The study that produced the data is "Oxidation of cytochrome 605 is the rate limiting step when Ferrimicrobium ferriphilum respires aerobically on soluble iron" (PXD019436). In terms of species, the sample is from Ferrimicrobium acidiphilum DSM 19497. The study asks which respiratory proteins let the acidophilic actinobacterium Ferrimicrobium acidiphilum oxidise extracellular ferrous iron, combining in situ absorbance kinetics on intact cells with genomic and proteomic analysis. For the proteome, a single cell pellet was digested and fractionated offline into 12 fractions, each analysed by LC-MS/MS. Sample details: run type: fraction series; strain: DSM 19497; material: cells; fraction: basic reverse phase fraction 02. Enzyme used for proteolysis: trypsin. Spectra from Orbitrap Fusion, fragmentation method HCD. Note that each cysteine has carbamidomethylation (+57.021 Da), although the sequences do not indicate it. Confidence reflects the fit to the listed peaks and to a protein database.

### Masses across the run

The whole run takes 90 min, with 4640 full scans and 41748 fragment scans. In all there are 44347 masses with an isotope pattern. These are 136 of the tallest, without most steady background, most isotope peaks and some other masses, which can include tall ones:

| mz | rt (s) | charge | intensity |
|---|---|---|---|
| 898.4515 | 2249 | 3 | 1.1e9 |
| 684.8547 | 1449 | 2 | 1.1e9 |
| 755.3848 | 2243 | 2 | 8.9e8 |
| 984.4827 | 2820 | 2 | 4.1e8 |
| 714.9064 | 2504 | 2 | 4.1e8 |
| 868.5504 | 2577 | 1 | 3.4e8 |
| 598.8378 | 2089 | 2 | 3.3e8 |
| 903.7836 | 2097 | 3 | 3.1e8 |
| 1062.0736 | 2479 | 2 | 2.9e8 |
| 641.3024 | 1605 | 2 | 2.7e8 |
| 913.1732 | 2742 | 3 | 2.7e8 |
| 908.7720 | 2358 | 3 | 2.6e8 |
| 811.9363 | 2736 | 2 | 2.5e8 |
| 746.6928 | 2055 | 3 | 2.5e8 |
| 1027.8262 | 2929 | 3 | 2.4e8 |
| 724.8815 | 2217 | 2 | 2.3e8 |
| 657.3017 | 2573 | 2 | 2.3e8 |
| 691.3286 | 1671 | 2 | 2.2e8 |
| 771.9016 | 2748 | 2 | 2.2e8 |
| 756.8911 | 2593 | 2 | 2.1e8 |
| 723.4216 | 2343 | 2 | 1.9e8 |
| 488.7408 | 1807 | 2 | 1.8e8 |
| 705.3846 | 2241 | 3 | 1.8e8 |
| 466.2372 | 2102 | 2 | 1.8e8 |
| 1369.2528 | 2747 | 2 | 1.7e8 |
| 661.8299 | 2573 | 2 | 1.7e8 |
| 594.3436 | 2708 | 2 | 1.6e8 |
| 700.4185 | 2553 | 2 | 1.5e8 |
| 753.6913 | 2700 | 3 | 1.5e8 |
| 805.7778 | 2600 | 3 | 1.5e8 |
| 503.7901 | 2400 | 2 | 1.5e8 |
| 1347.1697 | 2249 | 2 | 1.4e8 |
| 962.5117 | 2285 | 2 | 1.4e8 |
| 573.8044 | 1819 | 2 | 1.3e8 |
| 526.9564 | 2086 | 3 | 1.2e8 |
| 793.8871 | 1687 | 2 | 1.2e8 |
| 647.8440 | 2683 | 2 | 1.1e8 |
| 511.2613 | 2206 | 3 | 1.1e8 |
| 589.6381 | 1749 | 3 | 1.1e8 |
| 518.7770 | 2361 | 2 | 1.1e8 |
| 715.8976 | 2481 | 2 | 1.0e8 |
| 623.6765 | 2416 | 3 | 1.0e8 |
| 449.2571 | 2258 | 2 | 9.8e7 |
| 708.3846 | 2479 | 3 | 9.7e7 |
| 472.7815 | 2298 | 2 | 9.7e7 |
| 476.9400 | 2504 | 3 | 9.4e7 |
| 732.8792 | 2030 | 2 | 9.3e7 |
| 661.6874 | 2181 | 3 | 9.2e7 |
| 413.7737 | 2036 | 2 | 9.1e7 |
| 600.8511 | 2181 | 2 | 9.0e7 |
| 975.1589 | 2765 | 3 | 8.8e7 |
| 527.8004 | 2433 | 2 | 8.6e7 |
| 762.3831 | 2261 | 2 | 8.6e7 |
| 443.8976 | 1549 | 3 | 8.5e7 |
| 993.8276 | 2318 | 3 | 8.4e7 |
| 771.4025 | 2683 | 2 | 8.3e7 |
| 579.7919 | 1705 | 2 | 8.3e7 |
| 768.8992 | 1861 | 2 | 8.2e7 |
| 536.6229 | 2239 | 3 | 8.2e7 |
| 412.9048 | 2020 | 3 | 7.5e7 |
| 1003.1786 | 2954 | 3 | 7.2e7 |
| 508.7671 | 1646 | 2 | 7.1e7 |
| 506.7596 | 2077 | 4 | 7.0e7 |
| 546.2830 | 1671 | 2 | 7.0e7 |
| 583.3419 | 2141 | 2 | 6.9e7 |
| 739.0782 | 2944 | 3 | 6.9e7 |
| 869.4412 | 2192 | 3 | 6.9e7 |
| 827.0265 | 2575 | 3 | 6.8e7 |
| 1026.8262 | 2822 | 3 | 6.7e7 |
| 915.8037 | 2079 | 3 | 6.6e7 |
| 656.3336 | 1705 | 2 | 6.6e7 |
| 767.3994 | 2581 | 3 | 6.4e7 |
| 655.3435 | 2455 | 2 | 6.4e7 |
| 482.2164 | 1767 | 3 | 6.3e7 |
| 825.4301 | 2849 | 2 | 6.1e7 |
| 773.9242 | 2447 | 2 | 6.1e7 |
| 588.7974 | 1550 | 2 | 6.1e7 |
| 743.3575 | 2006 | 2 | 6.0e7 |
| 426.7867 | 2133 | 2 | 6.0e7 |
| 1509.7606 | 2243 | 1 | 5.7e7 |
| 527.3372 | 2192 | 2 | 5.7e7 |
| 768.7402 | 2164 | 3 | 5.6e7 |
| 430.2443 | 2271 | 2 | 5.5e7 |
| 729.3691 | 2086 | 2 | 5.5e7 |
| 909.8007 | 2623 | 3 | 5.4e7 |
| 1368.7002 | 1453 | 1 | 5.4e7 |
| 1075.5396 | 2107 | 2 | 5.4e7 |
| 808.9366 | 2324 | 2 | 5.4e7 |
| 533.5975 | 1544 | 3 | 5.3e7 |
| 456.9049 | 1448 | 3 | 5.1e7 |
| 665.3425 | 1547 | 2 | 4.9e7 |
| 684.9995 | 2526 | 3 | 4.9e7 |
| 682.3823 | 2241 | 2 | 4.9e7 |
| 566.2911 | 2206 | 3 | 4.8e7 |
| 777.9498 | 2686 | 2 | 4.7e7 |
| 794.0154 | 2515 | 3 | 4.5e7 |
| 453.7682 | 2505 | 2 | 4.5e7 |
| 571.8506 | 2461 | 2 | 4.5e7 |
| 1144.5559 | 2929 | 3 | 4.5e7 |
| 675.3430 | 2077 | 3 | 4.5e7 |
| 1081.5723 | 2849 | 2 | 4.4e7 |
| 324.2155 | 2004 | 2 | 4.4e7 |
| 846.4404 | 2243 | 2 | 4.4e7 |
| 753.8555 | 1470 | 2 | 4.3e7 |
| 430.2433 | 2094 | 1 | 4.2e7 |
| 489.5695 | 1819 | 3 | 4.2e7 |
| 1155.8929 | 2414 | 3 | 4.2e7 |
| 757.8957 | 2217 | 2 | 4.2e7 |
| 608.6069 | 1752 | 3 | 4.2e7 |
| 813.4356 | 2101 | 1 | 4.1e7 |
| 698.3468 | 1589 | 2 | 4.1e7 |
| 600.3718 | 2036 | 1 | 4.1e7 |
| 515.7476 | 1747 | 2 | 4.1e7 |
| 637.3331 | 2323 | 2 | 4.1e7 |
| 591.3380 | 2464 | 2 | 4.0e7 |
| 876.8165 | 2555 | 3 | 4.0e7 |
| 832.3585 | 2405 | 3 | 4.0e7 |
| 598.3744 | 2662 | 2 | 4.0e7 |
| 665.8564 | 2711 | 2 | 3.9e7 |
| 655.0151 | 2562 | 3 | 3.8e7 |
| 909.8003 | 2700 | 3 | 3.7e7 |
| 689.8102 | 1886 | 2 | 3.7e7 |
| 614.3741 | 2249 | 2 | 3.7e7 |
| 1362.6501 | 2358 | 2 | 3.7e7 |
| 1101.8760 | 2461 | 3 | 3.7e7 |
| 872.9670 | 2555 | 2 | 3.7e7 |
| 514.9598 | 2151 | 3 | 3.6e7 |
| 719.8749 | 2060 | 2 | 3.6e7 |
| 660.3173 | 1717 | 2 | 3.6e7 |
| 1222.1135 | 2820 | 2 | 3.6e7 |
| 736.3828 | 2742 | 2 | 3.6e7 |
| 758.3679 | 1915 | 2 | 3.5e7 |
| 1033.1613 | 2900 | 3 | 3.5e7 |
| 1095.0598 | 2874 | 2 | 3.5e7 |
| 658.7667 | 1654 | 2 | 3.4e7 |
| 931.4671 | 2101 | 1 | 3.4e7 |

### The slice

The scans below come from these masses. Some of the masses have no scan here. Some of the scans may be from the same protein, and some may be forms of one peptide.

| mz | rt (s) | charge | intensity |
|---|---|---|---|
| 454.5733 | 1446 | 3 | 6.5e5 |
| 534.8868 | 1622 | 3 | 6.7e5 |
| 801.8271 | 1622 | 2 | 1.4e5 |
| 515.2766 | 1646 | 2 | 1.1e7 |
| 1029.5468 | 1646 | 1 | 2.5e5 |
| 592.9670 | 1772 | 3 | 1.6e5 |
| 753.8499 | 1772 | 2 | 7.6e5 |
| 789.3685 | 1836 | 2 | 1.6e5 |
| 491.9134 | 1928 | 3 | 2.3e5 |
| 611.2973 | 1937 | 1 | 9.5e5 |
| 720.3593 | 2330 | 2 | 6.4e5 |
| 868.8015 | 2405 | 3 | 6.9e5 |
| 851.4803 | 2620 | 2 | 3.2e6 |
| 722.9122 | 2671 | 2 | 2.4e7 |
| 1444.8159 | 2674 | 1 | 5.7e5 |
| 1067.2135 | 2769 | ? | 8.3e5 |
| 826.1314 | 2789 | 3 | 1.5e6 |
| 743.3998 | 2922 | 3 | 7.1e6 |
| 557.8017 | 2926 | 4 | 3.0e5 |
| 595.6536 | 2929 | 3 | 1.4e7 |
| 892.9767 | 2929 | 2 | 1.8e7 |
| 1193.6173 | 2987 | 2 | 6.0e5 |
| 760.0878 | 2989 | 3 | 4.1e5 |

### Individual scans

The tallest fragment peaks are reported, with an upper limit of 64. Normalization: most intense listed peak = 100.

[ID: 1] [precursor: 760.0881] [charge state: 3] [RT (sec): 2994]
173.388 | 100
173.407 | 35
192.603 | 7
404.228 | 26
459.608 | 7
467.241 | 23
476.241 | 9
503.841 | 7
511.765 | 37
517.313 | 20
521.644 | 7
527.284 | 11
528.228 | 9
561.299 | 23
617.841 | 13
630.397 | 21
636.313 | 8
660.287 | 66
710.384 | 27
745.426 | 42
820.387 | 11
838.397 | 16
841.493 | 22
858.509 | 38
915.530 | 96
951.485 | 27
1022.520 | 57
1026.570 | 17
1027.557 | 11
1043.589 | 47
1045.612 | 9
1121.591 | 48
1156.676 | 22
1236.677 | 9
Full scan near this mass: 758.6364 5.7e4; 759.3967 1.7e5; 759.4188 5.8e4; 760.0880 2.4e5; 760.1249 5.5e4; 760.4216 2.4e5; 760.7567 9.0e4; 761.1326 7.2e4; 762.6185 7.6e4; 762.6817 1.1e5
Top hit: VPSTPGDPSIAVLQGIDLITQR with an M+1 precursor
Probability correct: 0.98
Marked peaks:
404.228: y3
517.313: y4
630.397: y5
745.426: y6
858.509: y7
915.530: y8
1043.589: y9
1156.676: y10
838.397: b9
951.485: b10
1022.520: b11
1121.591: b12
1026.570: y9-NH3
820.387: b9-H2O

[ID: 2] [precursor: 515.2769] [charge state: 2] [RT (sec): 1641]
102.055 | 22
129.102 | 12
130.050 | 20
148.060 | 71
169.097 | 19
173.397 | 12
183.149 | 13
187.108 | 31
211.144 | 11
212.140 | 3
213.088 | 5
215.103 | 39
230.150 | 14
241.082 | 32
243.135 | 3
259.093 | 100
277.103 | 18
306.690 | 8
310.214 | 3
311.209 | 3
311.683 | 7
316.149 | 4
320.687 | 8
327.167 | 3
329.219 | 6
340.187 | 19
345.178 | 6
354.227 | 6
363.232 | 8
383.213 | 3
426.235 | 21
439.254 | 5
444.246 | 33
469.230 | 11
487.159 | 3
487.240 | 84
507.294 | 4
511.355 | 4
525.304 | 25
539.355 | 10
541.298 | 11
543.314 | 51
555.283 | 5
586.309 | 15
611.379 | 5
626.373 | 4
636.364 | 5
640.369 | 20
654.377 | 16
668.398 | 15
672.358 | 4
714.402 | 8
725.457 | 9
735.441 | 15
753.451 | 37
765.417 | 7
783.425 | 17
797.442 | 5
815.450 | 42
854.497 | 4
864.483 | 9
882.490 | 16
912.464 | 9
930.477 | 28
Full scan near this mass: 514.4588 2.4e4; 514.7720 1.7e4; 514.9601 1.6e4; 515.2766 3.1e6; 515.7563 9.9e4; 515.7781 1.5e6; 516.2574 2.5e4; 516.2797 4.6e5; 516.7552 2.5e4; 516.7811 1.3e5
Top hit: VDTKVPIEE
Probability correct: 0.99
Marked peaks:
148.060: y1
277.103: y2
487.240: y4
586.309: y5
714.402: y6
815.450: y7
930.477: y8
215.103: b2
316.149: b3
444.246: b4
543.314: b5
640.369: b6
320.687: b6²⁺
753.451: b7
882.490: b8
130.050: y1-H2O
259.093: y2-H2O
469.230: y4-H2O
797.442: y7-H2O
912.464: y8-H2O
426.235: b4-H2O
525.304: b5-H2O
311.683: b6-H2O²⁺
735.441: b7-H2O
864.483: b8-H2O
187.108: a2
725.457: a7
854.497: a8
183.149: internal PI-CO
211.144: internal PI
212.140: internal TK-H2O
230.150: internal TK
243.135: internal IE
310.214: internal VPI
311.209: internal TKV-H2O
327.167: internal DTK-H2O
329.219: internal TKV
340.187: internal PIE
345.178: internal DTK
439.254: internal VPIE
102.055: Imm-E

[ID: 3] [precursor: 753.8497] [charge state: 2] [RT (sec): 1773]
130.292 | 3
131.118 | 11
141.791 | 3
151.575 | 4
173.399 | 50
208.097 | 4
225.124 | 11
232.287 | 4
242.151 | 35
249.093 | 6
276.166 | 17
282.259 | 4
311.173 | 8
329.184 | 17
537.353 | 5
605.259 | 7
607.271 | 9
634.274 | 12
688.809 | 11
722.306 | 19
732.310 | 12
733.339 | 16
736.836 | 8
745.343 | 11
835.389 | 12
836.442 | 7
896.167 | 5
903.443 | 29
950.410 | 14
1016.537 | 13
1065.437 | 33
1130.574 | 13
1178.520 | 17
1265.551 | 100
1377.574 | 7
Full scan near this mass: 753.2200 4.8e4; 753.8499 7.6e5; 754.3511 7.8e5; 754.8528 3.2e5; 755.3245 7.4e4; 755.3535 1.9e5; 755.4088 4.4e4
Top hit: IQSIDDLDESDTR
Probability correct: 0.99
Marked peaks:
276.166: y2
607.271: y5
722.306: y6
835.389: y7
950.410: y8
1065.437: y9
1178.520: y10
1265.551: y11
242.151: b2
329.184: b3
225.124: b2-NH3
311.173: b3-H2O
745.343: parent-NH3²⁺

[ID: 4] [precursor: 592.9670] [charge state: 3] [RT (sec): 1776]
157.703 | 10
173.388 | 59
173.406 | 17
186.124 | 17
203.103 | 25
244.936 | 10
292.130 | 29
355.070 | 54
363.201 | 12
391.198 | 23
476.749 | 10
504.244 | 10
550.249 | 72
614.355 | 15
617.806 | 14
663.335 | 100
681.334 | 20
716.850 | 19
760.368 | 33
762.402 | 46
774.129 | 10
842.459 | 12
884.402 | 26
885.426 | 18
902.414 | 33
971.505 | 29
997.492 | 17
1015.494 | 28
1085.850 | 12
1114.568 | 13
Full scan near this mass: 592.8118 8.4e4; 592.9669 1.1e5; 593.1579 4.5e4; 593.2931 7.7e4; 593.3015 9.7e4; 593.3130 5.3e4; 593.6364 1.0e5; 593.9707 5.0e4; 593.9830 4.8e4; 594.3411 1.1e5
Top hit: EKLEEDGTLVLSNDSK
Probability correct: 0.90
Marked peaks:
550.249: y5
663.335: y6
762.402: y7
902.414: b8
1015.494: b9
1114.568: b10
884.402: b8-H2O
997.492: b9-H2O

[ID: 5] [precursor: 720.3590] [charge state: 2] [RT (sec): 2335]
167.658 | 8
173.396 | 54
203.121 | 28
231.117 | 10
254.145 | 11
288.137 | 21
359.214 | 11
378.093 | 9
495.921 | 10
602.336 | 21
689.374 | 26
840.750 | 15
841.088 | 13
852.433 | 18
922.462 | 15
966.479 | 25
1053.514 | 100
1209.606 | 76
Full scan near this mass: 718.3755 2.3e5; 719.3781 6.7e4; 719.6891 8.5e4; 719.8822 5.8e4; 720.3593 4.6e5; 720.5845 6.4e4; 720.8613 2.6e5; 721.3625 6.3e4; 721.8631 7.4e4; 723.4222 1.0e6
Top hit: MVGVSNYSLGAWR
Probability correct: 0.99
Marked peaks:
602.336: y5
689.374: y6
852.433: y7
966.479: y8
1053.514: y9
1209.606: y11
231.117: b2
288.137: b3
203.121: a2

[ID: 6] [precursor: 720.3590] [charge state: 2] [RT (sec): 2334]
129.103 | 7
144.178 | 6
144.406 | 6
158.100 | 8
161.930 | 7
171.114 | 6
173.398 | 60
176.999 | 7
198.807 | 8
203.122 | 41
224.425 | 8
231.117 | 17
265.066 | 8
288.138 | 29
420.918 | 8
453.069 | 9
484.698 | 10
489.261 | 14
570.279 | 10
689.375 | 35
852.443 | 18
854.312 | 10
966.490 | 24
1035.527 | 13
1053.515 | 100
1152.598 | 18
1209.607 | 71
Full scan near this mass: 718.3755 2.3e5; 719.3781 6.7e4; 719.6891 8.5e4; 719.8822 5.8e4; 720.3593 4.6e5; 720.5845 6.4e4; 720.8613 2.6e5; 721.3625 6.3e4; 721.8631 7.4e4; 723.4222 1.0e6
Same precursor as scan 5 and at about the same time. Recurring here: scan 5's b2, b3, y6, y7, y8, y9 and y11.
Top hit: MVGVSNYSLGAWR
Probability correct: 0.99
Marked peaks:
489.261: y4
689.375: y6
852.443: y7
966.490: y8
1053.515: y9
1152.598: y10
1209.607: y11
231.117: b2
288.138: b3
570.279: b6-H2O
203.122: a2
171.114: internal LG

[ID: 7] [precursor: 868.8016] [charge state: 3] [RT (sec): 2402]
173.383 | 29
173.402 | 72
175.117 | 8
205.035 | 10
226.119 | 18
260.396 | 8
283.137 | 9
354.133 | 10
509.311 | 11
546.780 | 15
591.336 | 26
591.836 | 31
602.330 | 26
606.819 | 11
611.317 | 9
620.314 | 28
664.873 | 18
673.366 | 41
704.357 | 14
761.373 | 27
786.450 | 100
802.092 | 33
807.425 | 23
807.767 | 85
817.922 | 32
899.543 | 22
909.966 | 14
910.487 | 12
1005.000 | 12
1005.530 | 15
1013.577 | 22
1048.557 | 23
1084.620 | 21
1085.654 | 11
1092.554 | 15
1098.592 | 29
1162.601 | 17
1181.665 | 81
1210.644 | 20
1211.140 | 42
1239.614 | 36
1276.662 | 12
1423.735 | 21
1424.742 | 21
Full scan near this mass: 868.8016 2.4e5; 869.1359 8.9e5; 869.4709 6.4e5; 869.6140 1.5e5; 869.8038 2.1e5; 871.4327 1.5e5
Top hit: IAPQVSLGHTSGQFPANILAEQAVR
Probability correct: 0.90
Marked peaks:
175.117: y1
602.330: y5
673.366: y6
786.450: y7
899.543: y8
1013.577: y9
1084.620: y10
1181.665: y11
591.336: y11²⁺
664.873: y12²⁺
1048.557: y20²⁺
1210.644: y23²⁺
509.311: b5
1276.662: b13
1423.735: b14
909.966: b18²⁺
226.119: internal PQ
591.836: y11²⁺ M+1
1211.140: y23²⁺ M+1
1424.742: b14 M+1

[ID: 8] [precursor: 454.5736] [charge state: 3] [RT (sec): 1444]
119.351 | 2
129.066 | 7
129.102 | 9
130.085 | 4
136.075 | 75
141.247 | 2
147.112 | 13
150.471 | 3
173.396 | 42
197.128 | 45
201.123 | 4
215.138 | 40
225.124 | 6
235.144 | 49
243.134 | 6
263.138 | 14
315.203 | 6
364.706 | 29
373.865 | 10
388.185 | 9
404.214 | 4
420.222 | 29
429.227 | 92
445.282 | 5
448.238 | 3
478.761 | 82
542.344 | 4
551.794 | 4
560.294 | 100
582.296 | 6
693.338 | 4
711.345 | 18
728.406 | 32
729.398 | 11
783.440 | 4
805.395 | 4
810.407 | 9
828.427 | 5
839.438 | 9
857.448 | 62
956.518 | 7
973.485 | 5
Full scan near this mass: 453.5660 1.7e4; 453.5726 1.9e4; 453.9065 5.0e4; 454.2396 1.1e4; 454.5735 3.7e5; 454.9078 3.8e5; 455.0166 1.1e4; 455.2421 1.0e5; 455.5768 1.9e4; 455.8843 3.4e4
Top hit: EIYVEGERAPAK
Probability correct: 0.99
Marked peaks:
147.112: y1
315.203: y3
542.344: y5
728.406: y7
364.706: y7²⁺
857.448: y8
429.227: y8²⁺
956.518: y9
478.761: y9²⁺
560.294: y10²⁺
373.865: y10³⁺
243.134: b2
129.102: y1-H2O
130.085: y1-NH3
201.123: y2-NH3
839.438: y8-H2O
420.222: y8-H2O²⁺
225.124: b2-H2O
388.185: b3-H2O
215.138: a2
235.144: internal YV-CO
263.138: internal YV
136.075: Imm-Y

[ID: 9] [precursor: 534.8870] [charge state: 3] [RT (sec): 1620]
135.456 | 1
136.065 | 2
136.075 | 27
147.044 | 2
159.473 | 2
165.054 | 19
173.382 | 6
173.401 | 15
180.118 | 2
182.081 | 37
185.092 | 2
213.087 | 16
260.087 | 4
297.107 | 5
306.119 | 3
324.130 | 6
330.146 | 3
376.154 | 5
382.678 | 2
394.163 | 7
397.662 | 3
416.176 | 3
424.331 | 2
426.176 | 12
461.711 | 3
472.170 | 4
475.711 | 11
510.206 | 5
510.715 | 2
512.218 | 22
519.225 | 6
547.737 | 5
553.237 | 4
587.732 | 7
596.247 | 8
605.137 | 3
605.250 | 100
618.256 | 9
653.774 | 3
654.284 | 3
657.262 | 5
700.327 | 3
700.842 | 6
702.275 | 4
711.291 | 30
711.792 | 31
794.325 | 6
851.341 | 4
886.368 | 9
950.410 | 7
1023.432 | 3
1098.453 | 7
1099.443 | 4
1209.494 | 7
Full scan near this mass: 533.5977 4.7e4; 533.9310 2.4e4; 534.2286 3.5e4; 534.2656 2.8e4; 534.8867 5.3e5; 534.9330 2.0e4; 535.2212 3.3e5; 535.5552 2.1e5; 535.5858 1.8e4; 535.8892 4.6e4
Top hit: GEHGEFHGVSGDPDY
Probability correct: 0.99
Marked peaks:
182.081: y1
297.107: y2
394.163: y3
324.130: b3
657.262: b6
794.325: b7
397.662: b7²⁺
851.341: b8
426.176: b8²⁺
950.410: b9
475.711: b9²⁺
519.225: b10²⁺
547.737: b11²⁺
1209.494: b12
605.250: b12²⁺
653.774: b13²⁺
711.291: b14²⁺
376.154: y3-H2O
306.119: b3-H2O
596.247: b12-H2O²⁺
702.275: b14-H2O²⁺
185.092: internal DP-CO
213.087: internal DP
260.087: internal SGD
136.075: Imm-Y
711.792: b14²⁺ M+1

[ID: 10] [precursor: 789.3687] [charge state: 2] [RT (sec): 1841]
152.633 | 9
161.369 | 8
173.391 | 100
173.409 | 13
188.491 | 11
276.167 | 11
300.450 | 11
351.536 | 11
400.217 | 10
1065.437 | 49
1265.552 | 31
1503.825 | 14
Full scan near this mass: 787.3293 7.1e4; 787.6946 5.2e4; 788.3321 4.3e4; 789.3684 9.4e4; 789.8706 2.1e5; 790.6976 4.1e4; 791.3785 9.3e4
Relative to scan 3, the neutral mass is about 71.04 Da heavier. Shared peaks include that scan's y2, y9 and y11. Moved by the same mass: that scan's b3 to 400.217 (b4 here).
Top hit: AIQSIDDLDESDTR
Probability correct: 0.90
Marked peaks:
276.167: y2
1065.437: y9
1265.552: y11
400.217: b4

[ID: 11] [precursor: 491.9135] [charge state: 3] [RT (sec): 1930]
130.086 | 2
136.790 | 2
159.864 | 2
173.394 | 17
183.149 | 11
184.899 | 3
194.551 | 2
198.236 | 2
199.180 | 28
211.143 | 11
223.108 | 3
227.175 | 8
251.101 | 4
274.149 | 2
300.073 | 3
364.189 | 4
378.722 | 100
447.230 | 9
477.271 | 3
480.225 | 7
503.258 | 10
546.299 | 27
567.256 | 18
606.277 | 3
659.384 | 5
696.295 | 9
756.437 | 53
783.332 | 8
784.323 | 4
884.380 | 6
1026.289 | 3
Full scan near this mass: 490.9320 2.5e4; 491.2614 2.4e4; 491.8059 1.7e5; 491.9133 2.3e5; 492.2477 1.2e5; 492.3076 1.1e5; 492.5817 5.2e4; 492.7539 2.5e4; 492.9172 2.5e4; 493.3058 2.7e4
Top hit: unknown

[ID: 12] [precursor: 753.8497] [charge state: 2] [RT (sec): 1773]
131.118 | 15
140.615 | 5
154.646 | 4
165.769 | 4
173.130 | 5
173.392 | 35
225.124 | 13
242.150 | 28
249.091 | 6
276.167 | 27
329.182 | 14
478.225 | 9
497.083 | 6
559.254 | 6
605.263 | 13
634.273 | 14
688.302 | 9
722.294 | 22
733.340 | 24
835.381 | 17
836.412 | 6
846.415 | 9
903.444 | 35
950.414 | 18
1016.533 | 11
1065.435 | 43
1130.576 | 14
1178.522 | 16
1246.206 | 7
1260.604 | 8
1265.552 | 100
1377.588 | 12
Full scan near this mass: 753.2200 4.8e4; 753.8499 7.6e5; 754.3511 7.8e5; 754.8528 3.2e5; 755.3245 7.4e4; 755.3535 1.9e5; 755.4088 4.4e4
Same precursor as scan 3 and at about the same time. Shared peaks include scan 3's b3, y2, y6, y7, y8, y9, y10 and y11.
Top hit: IQSIDDLDESDTR
Probability correct: 0.99
Marked peaks:
276.167: y2
478.225: y4
722.294: y6
835.381: y7
950.414: y8
1065.435: y9
1178.522: y10
1265.552: y11
242.150: b2
329.182: b3
688.302: y12-H2O²⁺
225.124: b2-NH3

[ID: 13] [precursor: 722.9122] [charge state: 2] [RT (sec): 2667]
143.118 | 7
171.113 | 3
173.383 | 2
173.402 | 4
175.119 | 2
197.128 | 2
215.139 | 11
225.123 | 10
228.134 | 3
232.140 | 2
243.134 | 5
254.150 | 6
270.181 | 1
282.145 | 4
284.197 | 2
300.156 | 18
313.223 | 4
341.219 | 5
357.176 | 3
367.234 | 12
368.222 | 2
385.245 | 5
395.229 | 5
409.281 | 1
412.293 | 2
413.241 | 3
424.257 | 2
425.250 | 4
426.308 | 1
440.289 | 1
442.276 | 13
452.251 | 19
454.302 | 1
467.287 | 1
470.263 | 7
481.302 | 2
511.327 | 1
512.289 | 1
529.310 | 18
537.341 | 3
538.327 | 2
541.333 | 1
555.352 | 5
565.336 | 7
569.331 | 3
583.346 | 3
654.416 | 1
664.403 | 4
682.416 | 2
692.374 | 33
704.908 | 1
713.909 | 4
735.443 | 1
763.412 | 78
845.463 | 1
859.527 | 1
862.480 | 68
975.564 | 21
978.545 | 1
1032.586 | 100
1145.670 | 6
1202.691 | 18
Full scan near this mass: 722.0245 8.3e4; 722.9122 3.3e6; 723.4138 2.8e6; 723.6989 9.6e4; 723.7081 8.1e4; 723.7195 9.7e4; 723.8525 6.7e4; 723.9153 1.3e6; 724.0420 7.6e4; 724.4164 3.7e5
Top hit: ELGIGLVAYSPLGR
Probability correct: 0.99
Marked peaks:
175.119: y1
232.140: y2
442.276: y4
529.310: y5
692.374: y6
763.412: y7
862.480: y8
975.564: y9
1032.586: y10
1145.670: y11
1202.691: y12
243.134: b2
300.156: b3
413.241: b4
470.263: b5
583.346: b6
682.416: b7
425.250: y4-NH3
512.289: y5-NH3
225.123: b2-H2O
282.145: b3-H2O
395.229: b4-H2O
452.251: b5-H2O
565.336: b6-H2O
664.403: b7-H2O
735.443: b8-H2O
215.139: a2
385.245: a4
555.352: a6
654.416: a7
713.909: parent-H2O²⁺
143.118: internal LG-CO
171.113: internal LG
228.134: internal GIG
270.181: internal GLV
284.197: internal LGI
341.219: internal LGIG

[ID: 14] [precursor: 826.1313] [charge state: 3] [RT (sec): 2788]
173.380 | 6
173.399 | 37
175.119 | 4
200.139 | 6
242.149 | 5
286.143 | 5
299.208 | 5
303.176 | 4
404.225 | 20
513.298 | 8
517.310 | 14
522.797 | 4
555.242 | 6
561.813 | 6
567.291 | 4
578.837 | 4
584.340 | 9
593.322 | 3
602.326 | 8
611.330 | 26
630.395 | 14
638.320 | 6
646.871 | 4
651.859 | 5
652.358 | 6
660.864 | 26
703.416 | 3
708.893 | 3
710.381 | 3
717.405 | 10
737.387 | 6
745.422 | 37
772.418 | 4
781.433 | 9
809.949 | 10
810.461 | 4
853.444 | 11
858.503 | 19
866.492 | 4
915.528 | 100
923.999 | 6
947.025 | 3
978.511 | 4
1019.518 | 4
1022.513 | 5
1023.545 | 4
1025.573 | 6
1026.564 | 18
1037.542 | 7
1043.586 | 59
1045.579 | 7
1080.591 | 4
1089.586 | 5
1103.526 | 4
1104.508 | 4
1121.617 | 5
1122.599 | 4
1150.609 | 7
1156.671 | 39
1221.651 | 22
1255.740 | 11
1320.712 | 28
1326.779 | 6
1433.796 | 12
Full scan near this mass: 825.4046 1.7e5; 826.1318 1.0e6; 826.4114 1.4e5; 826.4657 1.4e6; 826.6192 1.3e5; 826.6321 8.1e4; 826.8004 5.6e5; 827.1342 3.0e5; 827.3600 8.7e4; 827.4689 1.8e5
Top hit: AKVPSTPGDPSIAVLQGIDLITQR
Probability correct: 0.99
Marked peaks:
175.119: y1
303.176: y2
404.225: y3
517.310: y4
630.395: y5
745.422: y6
858.503: y7
915.528: y8
1043.586: y9
1156.671: y10
578.837: y10²⁺
1255.740: y11
1326.779: y12
947.025: y18²⁺
1089.586: y21²⁺
200.139: b2
299.208: b3
242.149: b5²⁺
584.340: b6
853.444: b9
1150.609: b12
1221.651: b13
611.330: b13²⁺
1320.712: b14
660.864: b14²⁺
1433.796: b15
717.405: b15²⁺
781.433: b16²⁺
809.949: b17²⁺
866.492: b18²⁺
923.999: b19²⁺
1025.573: y9-H2O
1026.564: y9-NH3
513.298: y9-H2O²⁺
1080.591: y21-H2O²⁺
1019.518: b11-H2O
567.291: b12-NH3²⁺
602.326: b13-H2O²⁺
651.859: b14-H2O²⁺
708.893: b15-NH3²⁺
772.418: b16-H2O²⁺
286.143: internal PST
555.242: internal PSTPGD
652.358: b14-H2O²⁺ M+1

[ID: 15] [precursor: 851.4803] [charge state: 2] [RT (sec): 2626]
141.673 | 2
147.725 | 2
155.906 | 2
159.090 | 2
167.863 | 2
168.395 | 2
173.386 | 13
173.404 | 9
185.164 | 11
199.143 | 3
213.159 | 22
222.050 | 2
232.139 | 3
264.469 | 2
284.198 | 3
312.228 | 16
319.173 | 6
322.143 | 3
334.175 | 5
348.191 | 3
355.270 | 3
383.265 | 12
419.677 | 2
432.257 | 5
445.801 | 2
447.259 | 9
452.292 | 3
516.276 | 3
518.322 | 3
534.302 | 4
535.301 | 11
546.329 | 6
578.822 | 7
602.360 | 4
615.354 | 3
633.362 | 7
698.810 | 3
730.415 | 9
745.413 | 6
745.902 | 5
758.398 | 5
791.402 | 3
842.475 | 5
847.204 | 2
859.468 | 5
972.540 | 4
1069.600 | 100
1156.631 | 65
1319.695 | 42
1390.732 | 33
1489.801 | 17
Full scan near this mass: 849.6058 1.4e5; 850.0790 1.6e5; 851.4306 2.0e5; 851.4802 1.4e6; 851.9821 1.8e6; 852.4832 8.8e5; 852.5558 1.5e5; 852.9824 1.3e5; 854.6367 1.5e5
Top hit: LVVAYSPLEQGLLSGR
Probability correct: 0.99
Marked peaks:
232.139: y2
319.173: y3
432.257: y4
602.360: y6
859.468: y8
1069.600: y10
535.301: y10²⁺
1156.631: y11
578.822: y11²⁺
1319.695: y12
1390.732: y13
1489.801: y14
213.159: b2
312.228: b3
383.265: b4
546.329: b5
633.362: b6
730.415: b7
972.540: b9
615.354: b6-H2O
185.164: a2
355.270: a4
842.475: parent-H2O²⁺
199.143: internal VV
284.198: internal GLL
322.143: internal AYS
334.175: internal VAY

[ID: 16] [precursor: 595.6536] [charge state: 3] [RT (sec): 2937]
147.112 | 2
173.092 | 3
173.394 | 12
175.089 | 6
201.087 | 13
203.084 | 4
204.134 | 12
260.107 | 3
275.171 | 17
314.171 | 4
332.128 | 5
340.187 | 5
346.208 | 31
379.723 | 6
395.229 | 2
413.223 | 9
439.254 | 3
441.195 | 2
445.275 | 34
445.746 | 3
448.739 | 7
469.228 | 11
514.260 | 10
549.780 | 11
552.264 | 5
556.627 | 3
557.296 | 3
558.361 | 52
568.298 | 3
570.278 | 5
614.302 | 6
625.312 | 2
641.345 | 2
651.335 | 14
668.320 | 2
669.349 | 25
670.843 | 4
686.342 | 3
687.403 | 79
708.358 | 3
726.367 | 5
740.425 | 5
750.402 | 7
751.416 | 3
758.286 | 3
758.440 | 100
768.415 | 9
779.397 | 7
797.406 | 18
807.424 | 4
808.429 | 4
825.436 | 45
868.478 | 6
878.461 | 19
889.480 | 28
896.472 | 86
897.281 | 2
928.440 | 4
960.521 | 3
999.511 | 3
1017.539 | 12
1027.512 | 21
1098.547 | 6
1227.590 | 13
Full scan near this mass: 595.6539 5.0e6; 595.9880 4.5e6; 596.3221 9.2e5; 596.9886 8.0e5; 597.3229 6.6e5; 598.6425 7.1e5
Top hit: VPIEETVGAMAELVAAGK
Probability correct: 0.85
Other possibilities: PVIEETVGAMAELVAAGK (0.15)
Marked peaks, taking the likeliest candidate:
147.112: y1
204.134: y2
275.171: y3
346.208: y4
445.275: y5
558.361: y6
687.403: y7
758.440: y8
379.723: y8²⁺
889.480: y9
960.521: y10
1017.539: y11
439.254: b4
568.298: b5
669.349: b6
768.415: b7
825.436: b8
896.472: b9
1027.512: b10
1098.547: b11
1227.590: b12
740.425: y8-H2O
651.335: b6-H2O
750.402: b7-H2O
807.424: b8-H2O
878.461: b9-H2O
868.478: a9
999.511: a10
173.092: internal AE-CO
175.089: internal AM-CO
201.087: internal AE
203.084: internal AM
260.107: internal GAM
314.171: internal AEL
332.128: internal MAE
340.187: internal PIE
469.228: internal PIEE
570.278: internal PIEET
808.429: b8-H2O M+1

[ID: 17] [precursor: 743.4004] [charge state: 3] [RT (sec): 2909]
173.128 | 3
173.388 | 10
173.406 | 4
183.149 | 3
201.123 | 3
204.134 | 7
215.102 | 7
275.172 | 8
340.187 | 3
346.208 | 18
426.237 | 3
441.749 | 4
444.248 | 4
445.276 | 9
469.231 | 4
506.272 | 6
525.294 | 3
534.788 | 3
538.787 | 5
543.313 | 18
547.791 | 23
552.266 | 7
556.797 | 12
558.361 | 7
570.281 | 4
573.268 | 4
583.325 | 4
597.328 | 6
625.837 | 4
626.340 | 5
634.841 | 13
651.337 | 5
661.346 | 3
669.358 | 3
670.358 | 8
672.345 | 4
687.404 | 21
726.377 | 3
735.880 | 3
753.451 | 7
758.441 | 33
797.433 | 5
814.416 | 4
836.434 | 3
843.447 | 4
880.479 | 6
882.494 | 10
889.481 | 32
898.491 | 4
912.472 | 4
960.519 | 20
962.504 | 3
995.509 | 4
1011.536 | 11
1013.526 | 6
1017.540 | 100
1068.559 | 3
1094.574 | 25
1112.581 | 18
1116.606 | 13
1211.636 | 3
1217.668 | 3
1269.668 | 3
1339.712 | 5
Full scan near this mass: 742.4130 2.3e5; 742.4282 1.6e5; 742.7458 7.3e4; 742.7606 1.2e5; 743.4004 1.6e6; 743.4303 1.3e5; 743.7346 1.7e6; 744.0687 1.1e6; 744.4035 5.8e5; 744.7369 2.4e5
Compared with scan 16, this peptide measures about 443.24 Da heavier. Shared peaks include scan 16's y4, y5, y6, y7, y8, y9, y10 and y11. Moved by the same mass: that scan's b4 to 882.494 (b8 here), b5 to 1011.536 (b9 here), b6 to 1112.581 (b10 here), b9 to 1339.712 (b13 here).
Top hit: VDTKVPIEETVGAMAELVAAGK
Probability correct: 0.99
Marked peaks:
204.134: y2
275.172: y3
346.208: y4
445.276: y5
558.361: y6
687.404: y7
758.441: y8
889.481: y9
960.519: y10
1017.540: y11
1116.606: y12
843.447: y17²⁺
215.102: b2
444.248: b4
543.313: b5
753.451: b7
882.494: b8
441.749: b8²⁺
1011.536: b9
506.272: b9²⁺
1112.581: b10
556.797: b10²⁺
634.841: b12²⁺
1339.712: b13
670.358: b13²⁺
735.880: b14²⁺
426.237: b4-H2O
1094.574: b10-H2O
547.791: b10-H2O²⁺
597.328: b11-H2O²⁺
625.837: b12-H2O²⁺
173.128: internal TV-CO
201.123: internal TV
340.187: internal PIE
469.231: internal PIEE
570.281: internal PIEET
626.340: b12-H2O²⁺ M+1

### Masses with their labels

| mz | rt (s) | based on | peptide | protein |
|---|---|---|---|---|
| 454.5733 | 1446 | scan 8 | EIYVEGERAPAK | apc3 |
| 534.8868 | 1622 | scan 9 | GEHGEFHGVSGDPDY | yhdN3 |
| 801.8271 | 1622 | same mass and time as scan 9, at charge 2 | GEHGEFHGVSGDPDY | yhdN3 |
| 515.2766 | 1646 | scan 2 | VDTKVPIEE | yhdN3 |
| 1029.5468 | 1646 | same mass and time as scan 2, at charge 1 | VDTKVPIEE | yhdN3 |
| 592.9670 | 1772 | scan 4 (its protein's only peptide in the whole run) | EKLEEDGTLVLSNDSK | GIY-YIG domain-containing protein (A0A0D8FUK1) (rests on one peptide) |
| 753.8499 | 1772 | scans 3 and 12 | IQSIDDLDESDTR | yhdN3 |
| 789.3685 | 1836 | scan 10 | AIQSIDDLDESDTR | yhdN3 |
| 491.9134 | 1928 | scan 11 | unknown | - |
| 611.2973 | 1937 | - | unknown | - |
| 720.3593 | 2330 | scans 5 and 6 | MVGVSNYSLGAWR | yhdN1 |
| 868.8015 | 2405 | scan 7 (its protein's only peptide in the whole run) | IAPQVSLGHTSGQFPANILAEQAVR | Uncharacterized protein (A0A0D8FRD7) (rests on one peptide) |
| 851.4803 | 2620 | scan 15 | LVVAYSPLEQGLLSGR | yhdN1 |
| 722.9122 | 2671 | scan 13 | ELGIGLVAYSPLGR | yhdN3 |
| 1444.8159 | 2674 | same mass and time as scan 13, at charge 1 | ELGIGLVAYSPLGR | yhdN3 |
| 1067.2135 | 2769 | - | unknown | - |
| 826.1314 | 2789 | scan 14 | AKVPSTPGDPSIAVLQGIDLITQR | apc3 |
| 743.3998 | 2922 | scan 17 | VDTKVPIEETVGAMAELVAAGK | yhdN3 |
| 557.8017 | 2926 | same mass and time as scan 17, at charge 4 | VDTKVPIEETVGAMAELVAAGK | yhdN3 |
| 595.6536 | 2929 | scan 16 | VPIEETVGAMAELVAAGK | yhdN3 |
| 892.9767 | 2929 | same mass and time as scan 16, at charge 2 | VPIEETVGAMAELVAAGK | yhdN3 |
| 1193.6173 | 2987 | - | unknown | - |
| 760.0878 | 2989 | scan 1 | VPSTPGDPSIAVLQGIDLITQR with an M+1 precursor | apc3 |

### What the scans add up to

- Scans 1, 8 and 14: 3 peptides of Acetophenone carboxylase gamma subunit (apc3, A0A0D8FV97). These scans cover residues 29-52 and 624-635 of its 683 residues.
- Scans 2, 3, 9, 10, 12, 13, 16 and 17: 7 peptides of General stress protein 69 (yhdN3, A0A0D8FR33). These scans cover residues 87-101, 126-147, 194-207 and 213-226 of its 326 residues.
- Scans 5, 6 and 15: 2 peptides of General stress protein 69 (yhdN1, A0A0D8FYZ2). These scans cover residues 142-154 and 192-207 of its 304 residues.